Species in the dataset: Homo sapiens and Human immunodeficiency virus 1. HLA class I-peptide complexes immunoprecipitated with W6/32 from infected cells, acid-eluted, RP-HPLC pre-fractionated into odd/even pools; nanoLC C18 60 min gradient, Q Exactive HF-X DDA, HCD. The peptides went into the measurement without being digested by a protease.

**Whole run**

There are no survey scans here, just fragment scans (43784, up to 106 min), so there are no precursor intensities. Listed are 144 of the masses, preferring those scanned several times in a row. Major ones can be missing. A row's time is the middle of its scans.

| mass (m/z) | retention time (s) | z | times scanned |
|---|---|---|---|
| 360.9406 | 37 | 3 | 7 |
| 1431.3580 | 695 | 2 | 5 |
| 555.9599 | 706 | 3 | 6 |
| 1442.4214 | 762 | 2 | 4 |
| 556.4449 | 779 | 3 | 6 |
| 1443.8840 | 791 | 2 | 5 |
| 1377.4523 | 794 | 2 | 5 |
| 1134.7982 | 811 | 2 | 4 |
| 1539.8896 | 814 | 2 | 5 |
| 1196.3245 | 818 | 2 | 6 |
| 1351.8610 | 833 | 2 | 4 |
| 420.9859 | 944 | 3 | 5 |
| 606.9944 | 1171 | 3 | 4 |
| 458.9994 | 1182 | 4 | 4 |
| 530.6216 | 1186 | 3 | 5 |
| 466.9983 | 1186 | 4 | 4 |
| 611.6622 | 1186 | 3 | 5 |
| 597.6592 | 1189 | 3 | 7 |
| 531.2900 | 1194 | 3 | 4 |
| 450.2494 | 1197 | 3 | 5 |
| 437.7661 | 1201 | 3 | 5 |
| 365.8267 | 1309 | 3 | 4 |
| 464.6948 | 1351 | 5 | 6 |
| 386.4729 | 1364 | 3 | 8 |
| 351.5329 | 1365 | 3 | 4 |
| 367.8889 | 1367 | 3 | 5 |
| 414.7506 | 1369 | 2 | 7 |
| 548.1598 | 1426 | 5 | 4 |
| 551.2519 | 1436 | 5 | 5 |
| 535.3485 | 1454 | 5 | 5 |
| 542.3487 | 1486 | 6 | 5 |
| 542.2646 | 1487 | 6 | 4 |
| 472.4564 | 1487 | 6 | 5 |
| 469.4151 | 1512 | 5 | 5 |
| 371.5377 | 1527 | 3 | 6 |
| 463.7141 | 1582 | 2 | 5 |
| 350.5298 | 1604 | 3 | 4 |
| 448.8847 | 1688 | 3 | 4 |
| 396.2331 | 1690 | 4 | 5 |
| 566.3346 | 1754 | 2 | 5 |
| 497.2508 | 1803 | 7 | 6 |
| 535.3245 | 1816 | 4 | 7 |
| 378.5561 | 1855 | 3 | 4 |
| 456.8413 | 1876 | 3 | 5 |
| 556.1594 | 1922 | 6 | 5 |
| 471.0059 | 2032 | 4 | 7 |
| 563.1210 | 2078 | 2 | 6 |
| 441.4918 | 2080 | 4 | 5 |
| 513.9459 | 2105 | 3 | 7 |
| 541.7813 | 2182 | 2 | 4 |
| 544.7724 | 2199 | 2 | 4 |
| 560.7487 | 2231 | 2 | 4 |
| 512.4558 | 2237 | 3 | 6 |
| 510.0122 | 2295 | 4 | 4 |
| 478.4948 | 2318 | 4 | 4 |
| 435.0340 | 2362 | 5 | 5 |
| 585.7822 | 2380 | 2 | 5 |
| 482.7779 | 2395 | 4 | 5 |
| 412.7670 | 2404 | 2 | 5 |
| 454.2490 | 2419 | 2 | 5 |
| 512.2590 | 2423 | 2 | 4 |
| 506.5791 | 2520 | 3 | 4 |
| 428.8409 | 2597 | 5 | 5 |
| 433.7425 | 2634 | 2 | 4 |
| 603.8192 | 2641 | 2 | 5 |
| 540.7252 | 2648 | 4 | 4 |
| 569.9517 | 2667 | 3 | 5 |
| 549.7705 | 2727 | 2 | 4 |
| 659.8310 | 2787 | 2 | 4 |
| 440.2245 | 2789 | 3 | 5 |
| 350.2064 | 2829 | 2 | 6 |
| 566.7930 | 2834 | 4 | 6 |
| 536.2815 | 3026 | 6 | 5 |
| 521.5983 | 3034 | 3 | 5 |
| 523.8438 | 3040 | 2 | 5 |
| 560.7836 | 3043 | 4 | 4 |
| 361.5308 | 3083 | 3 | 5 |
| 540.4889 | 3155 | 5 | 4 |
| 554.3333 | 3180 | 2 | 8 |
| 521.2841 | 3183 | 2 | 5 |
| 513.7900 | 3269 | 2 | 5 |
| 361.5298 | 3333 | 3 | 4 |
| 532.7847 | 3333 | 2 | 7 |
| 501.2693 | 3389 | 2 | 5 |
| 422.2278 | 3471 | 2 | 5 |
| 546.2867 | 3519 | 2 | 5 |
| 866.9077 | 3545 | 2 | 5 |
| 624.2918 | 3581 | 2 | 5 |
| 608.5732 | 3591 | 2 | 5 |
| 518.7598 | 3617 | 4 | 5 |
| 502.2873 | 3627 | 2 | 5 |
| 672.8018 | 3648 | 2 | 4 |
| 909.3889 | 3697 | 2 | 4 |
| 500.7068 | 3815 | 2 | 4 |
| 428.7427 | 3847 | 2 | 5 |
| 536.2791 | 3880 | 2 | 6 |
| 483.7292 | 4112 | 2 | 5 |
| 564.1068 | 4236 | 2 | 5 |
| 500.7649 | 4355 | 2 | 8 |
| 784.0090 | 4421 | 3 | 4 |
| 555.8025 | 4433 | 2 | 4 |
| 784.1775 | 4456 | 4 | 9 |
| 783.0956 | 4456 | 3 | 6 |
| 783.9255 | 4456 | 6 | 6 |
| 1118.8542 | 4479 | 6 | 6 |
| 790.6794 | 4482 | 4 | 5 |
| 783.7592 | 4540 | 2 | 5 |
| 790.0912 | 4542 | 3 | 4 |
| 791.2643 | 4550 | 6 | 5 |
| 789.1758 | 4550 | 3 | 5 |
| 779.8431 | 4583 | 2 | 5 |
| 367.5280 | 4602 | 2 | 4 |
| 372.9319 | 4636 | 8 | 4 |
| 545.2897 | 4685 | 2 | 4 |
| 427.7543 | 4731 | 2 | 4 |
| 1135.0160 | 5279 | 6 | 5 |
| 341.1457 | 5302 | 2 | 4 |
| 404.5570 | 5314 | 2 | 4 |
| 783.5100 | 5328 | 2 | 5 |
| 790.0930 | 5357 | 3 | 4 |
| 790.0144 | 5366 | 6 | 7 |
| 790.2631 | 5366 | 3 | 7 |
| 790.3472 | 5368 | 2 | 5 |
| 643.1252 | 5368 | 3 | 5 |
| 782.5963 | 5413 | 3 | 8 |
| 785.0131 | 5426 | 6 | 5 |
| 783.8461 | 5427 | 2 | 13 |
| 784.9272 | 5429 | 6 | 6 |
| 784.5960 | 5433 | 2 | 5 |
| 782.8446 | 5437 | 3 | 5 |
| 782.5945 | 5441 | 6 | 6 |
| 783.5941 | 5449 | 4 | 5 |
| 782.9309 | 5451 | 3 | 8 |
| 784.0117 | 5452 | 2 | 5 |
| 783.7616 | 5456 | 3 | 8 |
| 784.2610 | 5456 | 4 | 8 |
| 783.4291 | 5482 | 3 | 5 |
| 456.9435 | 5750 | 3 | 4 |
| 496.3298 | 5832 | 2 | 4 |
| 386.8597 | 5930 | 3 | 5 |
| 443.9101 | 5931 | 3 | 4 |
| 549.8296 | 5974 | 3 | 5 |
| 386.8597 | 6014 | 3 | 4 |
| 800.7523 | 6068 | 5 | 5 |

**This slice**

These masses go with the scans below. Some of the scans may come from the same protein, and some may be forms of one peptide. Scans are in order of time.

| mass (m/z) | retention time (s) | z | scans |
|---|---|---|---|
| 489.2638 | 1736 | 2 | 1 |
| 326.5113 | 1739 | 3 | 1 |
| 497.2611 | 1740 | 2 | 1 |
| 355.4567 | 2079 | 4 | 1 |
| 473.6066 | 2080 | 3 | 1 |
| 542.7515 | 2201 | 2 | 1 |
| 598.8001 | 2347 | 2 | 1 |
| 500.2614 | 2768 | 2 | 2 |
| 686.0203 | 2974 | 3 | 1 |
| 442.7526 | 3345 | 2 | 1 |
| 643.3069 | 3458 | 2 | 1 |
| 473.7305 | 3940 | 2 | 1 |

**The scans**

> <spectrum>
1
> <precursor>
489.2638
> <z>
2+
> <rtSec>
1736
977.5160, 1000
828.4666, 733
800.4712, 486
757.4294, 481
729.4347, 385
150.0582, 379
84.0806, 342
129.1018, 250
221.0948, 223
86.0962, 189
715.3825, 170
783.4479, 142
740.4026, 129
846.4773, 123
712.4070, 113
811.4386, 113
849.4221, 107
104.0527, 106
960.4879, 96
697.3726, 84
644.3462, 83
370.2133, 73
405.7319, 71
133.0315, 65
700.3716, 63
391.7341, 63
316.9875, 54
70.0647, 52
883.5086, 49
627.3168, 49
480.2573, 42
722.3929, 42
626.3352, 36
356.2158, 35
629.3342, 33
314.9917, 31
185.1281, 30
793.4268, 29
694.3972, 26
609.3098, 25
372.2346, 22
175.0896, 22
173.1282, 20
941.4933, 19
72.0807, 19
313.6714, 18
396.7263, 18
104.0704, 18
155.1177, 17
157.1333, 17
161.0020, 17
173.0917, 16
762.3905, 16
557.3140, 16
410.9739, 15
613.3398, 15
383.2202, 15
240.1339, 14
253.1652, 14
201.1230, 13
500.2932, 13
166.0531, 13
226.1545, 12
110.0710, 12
Matched peaks: 84.0806 imm K-NH3, 86.0962 imm L/I, 104.0527 imm M, 150.0582 y1+, 157.1333 internal LA-CO, 173.1282 internal SL-CO, 185.1281 internal LA, 201.1230 internal SL, 221.0948 y2+, 313.6714 b6-H2O++, 370.2133 b7-H2O++, 372.2346 b3+, 405.7319 b8-H2O++, 480.2573 precursor-H2O++, 500.2932 b4+, 557.3140 b5+, 626.3352 b6-H2O+, 627.3168 b6-NH3+, 644.3462 b6+, 729.4347 a7+, 740.4026 b7-NH3+, 757.4294 b7+, 762.3905 y7+, 800.4712 a8+, 811.4386 b8-NH3+, 828.4666 b8+, 849.4221 y8+, 977.5160 precursor+
Best match: KSRQGSLAM
Match confidence: 0.99
Close rivals: none

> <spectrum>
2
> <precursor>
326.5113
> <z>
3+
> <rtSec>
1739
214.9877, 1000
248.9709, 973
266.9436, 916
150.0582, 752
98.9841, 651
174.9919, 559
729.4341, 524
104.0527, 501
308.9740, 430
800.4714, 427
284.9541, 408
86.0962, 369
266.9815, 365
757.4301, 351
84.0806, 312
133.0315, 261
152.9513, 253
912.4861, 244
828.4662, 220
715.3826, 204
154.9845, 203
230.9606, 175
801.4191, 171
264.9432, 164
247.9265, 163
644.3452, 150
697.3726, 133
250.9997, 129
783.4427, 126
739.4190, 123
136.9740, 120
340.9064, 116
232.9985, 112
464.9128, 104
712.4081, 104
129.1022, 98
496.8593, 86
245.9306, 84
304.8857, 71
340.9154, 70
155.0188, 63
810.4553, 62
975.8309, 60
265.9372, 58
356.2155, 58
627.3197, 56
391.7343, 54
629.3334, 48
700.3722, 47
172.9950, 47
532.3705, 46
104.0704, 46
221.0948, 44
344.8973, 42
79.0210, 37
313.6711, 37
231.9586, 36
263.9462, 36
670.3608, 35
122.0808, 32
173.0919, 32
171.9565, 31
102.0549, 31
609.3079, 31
Same neutral mass as scan 1, in a different charge state and at about the same time. Recurring here: that scan's b6+, b7+, b8+, y1+ and y2+.
Matched peaks: 84.0806 imm K-NH3, 86.0962 imm L/I, 104.0527 imm M, 150.0582 y1+, 221.0948 y2+, 313.6711 b6-H2O++, 627.3197 b6-NH3+, 644.3452 b6+, 729.4341 a7+, 739.4190 b7-H2O+, 757.4301 b7+, 800.4714 a8+, 810.4553 b8-H2O+, 828.4662 b8+
Best match: KSRQGSLAM
Match confidence: 0.90
Close rivals: none

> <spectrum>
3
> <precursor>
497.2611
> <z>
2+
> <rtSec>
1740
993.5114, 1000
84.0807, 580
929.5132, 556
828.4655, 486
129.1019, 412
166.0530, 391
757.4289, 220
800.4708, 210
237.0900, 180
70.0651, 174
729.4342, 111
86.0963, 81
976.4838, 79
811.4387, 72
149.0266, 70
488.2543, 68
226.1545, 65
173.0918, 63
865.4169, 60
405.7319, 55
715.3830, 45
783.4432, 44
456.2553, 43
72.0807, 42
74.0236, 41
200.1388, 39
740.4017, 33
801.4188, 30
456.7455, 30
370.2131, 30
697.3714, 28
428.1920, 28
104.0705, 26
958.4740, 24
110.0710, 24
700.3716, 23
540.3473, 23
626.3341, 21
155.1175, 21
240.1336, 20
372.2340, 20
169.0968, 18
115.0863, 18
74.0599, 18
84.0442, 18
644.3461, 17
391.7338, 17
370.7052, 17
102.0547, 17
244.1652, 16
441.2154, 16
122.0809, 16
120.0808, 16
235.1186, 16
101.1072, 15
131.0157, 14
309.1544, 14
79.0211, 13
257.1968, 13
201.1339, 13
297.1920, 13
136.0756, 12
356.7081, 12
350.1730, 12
Relative to scan 1, this peptide measures about 15.99 Da heavier. The peaks in common include scan 1's b3+, b6+, b7+ and b8+. Moved by the same mass: that scan's y1+ to 166.0530, y2+ to 237.0900, y8+ to 865.4169.
Matched peaks: 84.0442 imm Q-NH3, 84.0807 imm K-NH3, 86.0963 imm L/I, 101.1072 a1+, 102.0547 y1-CH4SO+, 166.0530 y1+, 173.0918 y2-CH4SO+, 237.0900 y2+, 350.1730 y3+, 370.2131 b7-H2O++, 370.7052 b7-NH3++, 372.2340 b3+, 405.7319 b8-H2O++, 488.2543 precursor-H2O++, 626.3341 b6-H2O+, 644.3461 b6+, 729.4342 a7+, 740.4017 b7-NH3+, 757.4289 b7+, 800.4708 a8+, 801.4188 y8-CH4SO+, 811.4387 b8-NH3+, 828.4655 b8+, 865.4169 y8+, 993.5114 precursor+
Best match: KSRQGSLAM[+15.9949]
Match confidence: 0.99
Close rivals: none

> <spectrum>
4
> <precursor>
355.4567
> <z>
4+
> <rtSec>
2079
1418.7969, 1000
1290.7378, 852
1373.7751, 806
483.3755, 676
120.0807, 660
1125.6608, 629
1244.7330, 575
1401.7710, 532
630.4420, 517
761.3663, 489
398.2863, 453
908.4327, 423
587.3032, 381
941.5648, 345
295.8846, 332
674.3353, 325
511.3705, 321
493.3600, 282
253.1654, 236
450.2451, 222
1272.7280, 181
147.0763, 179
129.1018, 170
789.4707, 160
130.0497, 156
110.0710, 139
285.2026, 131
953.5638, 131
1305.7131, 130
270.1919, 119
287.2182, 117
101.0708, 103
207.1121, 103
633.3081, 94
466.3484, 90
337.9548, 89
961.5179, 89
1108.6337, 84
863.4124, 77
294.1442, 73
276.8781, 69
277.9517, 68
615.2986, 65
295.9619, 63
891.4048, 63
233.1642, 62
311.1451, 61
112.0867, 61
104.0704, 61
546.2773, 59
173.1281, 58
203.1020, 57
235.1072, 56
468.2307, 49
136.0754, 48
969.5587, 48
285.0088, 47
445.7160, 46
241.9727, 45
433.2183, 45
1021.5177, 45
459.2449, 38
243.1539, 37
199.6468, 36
Matched peaks: 101.0708 imm Q, 110.0710 imm H, 112.0867 imm R-NH3, 120.0807 imm F, 130.0497 y1-NH3+, 147.0763 y1+, 199.6468 b3++, 207.1121 internal FS-CO, 235.1072 internal FS, 253.1654 b2-NH3+, 270.1919 b2+, 285.2026 internal RK, 294.1442 y2+, 398.2863 b3+, 433.2183 y3-NH3+, 445.7160 y7-H2O++, 450.2451 y3+, 468.2307 internal SSHR, 483.3755 a4+, 493.3600 b4-H2O+, 511.3705 b4+, 587.3032 y4+, 674.3353 y5+, 761.3663 y6+, 891.4048 y7-NH3+, 908.4327 y7+, 941.5648 a8+, 969.5587 b8+, 1021.5177 y8+, 1108.6337 b9-NH3+, 1125.6608 b9+, 1244.7330 a10+, 1272.7280 b10+, 1305.7131 y10+, 1418.7969 precursor+
Best match: LRKLFSSHRFQ
Match confidence: 0.99
Close rivals: none

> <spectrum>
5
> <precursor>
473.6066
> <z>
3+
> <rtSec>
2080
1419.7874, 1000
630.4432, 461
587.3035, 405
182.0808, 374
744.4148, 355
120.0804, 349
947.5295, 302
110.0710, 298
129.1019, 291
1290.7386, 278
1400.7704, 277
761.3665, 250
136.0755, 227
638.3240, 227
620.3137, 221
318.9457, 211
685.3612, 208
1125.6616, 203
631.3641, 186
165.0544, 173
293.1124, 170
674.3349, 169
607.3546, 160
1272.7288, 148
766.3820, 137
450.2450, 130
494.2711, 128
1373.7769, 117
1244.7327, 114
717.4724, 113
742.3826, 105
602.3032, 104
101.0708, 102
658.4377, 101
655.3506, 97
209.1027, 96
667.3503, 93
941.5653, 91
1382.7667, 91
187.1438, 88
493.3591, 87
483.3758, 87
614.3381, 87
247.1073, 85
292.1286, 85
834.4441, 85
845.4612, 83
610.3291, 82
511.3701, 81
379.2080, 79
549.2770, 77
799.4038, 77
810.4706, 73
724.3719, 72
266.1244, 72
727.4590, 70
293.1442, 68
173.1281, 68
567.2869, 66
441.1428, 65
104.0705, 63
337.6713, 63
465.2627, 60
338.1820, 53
The same neutral mass as scan 4, in a different charge state and at about the same time. Shared peaks include scan 4's b4+, b9+, b10+, y3+, y4+, y5+ and y6+.
Matched peaks: 101.0708 imm Q, 110.0710 imm H, 120.0804 imm F, 337.6713 y5++, 450.2450 y3+, 483.3758 a4+, 493.3591 b4-H2O+, 511.3701 b4+, 587.3035 y4+, 630.4432 a5+, 658.4377 b5+, 674.3349 y5+, 727.4590 b6-H2O+, 761.3665 y6+, 1125.6616 b9+, 1244.7327 a10+, 1272.7288 b10+
Best match: LRKLFSSHRFQ
Match confidence: 0.99
Close rivals: none

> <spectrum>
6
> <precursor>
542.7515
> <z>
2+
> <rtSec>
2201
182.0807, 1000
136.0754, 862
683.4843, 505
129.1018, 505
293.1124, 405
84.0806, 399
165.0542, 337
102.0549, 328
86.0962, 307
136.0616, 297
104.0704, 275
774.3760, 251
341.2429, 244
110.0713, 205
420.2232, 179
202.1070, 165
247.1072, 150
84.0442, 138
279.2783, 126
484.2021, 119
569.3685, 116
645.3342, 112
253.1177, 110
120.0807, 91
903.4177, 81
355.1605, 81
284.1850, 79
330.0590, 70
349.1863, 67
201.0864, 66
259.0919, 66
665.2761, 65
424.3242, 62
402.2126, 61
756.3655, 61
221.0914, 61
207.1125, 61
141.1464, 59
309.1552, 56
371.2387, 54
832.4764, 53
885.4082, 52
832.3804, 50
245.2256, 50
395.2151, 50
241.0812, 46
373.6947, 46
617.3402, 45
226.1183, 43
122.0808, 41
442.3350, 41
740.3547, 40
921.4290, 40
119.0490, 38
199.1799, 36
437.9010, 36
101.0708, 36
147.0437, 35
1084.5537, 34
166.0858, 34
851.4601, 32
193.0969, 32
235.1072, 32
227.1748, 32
Matched peaks: 84.0442 imm E-H2O, 84.0806 imm K-NH3, 102.0549 imm E, 136.0754 imm Y, 182.0807 y1+, 193.0969 a2+, 221.0914 b2+, 226.1183 internal APG, 293.1124 y2-H2O+, 349.1863 b3+, 355.1605 internal PGAE, 402.2126 b4-H2O+, 420.2232 b4+, 484.2021 internal PGAEE, 617.3402 a7+, 645.3342 b7+, 665.2761 y6+, 756.3655 b8-H2O+, 774.3760 b8+, 885.4082 b9-H2O+, 903.4177 b9+, 921.4290 y9+
Best match: YGKAPGAEEY
Match confidence: 0.99
Close rivals: none

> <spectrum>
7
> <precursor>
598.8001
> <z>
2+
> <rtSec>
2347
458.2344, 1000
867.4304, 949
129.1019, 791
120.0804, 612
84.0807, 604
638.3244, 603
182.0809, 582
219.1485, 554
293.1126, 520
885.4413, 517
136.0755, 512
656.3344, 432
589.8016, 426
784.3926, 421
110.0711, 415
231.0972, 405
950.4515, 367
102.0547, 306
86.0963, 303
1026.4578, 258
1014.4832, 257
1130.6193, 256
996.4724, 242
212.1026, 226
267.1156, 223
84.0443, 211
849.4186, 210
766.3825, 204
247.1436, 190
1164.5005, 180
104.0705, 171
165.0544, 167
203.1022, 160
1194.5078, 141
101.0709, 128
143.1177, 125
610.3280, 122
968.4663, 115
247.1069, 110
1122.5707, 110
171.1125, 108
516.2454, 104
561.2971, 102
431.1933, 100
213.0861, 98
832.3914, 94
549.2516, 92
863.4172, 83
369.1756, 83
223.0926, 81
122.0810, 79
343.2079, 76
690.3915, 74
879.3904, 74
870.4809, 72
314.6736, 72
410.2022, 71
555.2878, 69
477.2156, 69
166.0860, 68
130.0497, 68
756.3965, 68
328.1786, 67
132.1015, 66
Matched peaks: 84.0443 imm E-H2O, 86.0963 imm L/I, 101.0709 imm Q, 102.0547 imm E, 120.0804 imm F, 132.1015 y1+, 219.1485 a2+, 247.1436 b2+, 561.2971 y5+, 832.3914 b8-NH3+, 849.4186 b8+, 863.4172 y8+, 950.4515 y9+
Best match: FVSSSQGRSEL
Match confidence: 0.85
Close rivals: none

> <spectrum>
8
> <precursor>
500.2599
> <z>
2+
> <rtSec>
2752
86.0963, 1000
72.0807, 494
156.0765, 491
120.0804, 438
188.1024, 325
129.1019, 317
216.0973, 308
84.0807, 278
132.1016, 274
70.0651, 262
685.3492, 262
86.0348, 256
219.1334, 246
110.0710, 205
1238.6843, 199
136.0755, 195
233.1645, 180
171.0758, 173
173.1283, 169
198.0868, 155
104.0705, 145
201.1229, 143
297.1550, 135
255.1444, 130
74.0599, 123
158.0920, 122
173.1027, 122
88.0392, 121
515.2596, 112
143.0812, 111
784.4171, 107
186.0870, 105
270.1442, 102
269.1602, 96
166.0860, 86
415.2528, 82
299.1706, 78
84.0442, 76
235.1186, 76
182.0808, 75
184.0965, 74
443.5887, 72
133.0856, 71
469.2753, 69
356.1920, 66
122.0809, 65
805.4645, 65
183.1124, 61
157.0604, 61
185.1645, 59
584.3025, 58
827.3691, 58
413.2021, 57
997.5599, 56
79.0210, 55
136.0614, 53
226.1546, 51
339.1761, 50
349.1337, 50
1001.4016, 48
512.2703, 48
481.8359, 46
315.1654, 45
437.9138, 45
Matched peaks: 72.0807 imm V, 74.0599 imm T, 86.0963 imm L/I, 88.0392 imm D, 110.0710 imm H, 156.0765 y1+, 188.1024 a2+, 198.0868 b2-H2O+, 216.0973 b2+, 255.1444 y2+, 297.1550 b3-H2O+, 315.1654 b3+, 356.1920 y3+, 469.2753 y4+, 584.3025 y5+, 685.3492 y6+, 784.4171 y7+
Best match: NTVTDLTVH
Match confidence: 0.99
Close rivals: none

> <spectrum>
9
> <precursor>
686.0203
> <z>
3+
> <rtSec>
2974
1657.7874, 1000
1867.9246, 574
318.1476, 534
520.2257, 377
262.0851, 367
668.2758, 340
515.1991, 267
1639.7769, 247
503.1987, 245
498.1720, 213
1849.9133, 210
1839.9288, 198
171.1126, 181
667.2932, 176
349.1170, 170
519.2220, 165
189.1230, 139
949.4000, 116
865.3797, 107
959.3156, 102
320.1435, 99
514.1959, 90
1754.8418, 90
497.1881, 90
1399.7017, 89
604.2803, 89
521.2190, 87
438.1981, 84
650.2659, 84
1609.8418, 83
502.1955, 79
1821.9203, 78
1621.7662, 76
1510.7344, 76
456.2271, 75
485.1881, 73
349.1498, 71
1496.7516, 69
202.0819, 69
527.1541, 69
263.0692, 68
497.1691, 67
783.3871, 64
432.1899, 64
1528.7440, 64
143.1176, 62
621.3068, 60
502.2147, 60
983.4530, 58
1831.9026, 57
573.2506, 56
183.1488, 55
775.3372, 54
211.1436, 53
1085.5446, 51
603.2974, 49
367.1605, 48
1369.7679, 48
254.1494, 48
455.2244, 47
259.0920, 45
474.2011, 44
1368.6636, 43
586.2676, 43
Matched peaks: 171.1126 y2-H2O+, 189.1230 y2+, 202.0819 internal GSG, 259.0920 b2+, 485.1881 internal EEEP, 1085.5446 b11+, 1399.7017 b14+, 1510.7344 b15-H2O+, 1528.7440 b15+, 1639.7769 b16-H2O+, 1657.7874 b16+, 1754.8418 b17+, 1839.9288 a18+, 1849.9133 b18-H2O+, 1867.9246 b18+
Best match: EELKSGSGPSLKGEEEPLVA
Match confidence: 0.90
Close rivals: none

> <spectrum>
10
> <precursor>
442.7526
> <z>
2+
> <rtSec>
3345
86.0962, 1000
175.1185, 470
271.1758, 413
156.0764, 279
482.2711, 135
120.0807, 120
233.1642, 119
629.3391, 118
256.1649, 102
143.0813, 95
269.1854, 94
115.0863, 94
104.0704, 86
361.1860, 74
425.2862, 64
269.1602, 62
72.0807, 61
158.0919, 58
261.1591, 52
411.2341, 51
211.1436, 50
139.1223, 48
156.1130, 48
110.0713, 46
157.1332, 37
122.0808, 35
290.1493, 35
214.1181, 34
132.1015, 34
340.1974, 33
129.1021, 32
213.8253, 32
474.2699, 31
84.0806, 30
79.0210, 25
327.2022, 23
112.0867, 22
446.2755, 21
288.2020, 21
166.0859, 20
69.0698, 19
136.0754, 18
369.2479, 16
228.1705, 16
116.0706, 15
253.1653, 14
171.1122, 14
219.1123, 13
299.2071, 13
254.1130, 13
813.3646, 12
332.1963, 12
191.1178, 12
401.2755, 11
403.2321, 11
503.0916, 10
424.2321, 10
Matched peaks: 86.0962 imm L/I, 110.0713 imm H, 115.0863 a2+, 120.0807 imm F, 143.0813 b2+, 156.0764 y1+, 191.1178 internal FA-CO, 214.1181 internal AAA, 219.1123 internal FA, 228.1705 a3+, 233.1642 internal LF-CO, 256.1649 b3+, 261.1591 internal LF, 269.1602 y2+, 290.1493 internal FAA, 327.2022 internal AAAI, 332.1963 internal ALF, 340.1974 y3+, 361.1860 internal FAAA, 403.2321 b4+, 411.2341 y4+, 446.2755 a5+, 474.2699 b5+, 482.2711 y5+, 629.3391 y6+
Best match: AALFAAAIH
Match confidence: 0.50
Close rivals: AAIFAAAIH (0.50)
These differ only by I and L, which have the same mass.

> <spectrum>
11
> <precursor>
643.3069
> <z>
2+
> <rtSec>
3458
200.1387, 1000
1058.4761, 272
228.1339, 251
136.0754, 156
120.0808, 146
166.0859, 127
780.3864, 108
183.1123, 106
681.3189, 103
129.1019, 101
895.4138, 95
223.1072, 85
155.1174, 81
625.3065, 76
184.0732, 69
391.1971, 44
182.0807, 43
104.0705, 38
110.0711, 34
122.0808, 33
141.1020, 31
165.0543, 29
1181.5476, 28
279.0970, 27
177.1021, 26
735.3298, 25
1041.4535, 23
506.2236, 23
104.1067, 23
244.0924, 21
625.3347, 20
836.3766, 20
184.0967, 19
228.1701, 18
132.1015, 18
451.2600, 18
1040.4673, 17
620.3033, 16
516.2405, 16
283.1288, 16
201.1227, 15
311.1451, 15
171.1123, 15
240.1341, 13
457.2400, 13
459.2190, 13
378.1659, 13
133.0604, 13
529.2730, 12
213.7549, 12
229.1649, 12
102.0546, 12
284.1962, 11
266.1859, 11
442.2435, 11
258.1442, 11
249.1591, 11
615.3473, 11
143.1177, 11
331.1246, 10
Matched peaks: 120.0808 imm F, 136.0754 imm Y, 166.0859 y1+, 200.1387 a2+, 223.1072 y2+, 228.1339 b2+, 228.1701 internal VK, 279.0970 internal YD, 331.1246 internal NDT, 378.1659 internal YDV, 391.1971 b3+, 457.2400 internal DVKN, 459.2190 internal KNDT, 506.2236 b4+, 681.3189 y6+, 780.3864 y7+, 895.4138 y8+, 1040.4673 y9-H2O+, 1041.4535 y9-NH3+, 1058.4761 y9+
Best match: NIYDVKNDTGF
Match confidence: 0.99
Close rivals: none

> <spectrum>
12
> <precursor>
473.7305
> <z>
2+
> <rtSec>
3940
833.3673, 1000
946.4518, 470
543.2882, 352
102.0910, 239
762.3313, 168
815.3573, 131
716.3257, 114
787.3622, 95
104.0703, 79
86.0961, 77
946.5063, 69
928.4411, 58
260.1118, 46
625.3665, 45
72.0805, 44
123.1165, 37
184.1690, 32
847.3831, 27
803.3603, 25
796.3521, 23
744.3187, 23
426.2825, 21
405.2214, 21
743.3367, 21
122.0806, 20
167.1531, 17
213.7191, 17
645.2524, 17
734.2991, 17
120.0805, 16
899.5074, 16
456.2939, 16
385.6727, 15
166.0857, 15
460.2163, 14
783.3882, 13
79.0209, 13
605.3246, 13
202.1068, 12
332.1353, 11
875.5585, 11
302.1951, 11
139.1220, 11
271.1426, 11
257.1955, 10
Matched peaks: none
Best match: no confident match

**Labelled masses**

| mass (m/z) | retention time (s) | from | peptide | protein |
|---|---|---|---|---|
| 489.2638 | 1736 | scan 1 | KSRQGSLAM | SPN |
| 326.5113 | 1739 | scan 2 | KSRQGSLAM | SPN |
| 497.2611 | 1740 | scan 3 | KSRQGSLAM[+15.9949] | SPN |
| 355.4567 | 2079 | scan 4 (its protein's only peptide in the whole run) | LRKLFSSHRFQ | HVCN1 (rests on one peptide) |
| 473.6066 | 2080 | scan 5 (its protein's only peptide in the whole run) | LRKLFSSHRFQ | HVCN1 (rests on one peptide) |
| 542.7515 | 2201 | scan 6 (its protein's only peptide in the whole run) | YGKAPGAEEY | CNP (rests on one peptide) |
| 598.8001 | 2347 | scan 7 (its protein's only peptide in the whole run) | FVSSSQGRSEL | BSG (rests on one peptide) |
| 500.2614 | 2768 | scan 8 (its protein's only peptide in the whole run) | NTVTDLTVH | SPICE1 (rests on one peptide) |
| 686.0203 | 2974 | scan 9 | EELKSGSGPSLKGEEEPLVA | SPN |
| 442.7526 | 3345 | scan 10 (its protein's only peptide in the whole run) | AALFAAAIH (I or L uncertain) | PDE4A (or a close relative) (rests on one peptide) |
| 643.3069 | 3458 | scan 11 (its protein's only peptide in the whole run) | NIYDVKNDTGF | MRPL37 (rests on one peptide) |
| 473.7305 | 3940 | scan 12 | not assigned | - |

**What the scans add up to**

- Scans 1, 2, 3 and 9: 2 peptides of Leukosialin (SPN, P16150). These scans cover residues 350-378 of its 400 residues.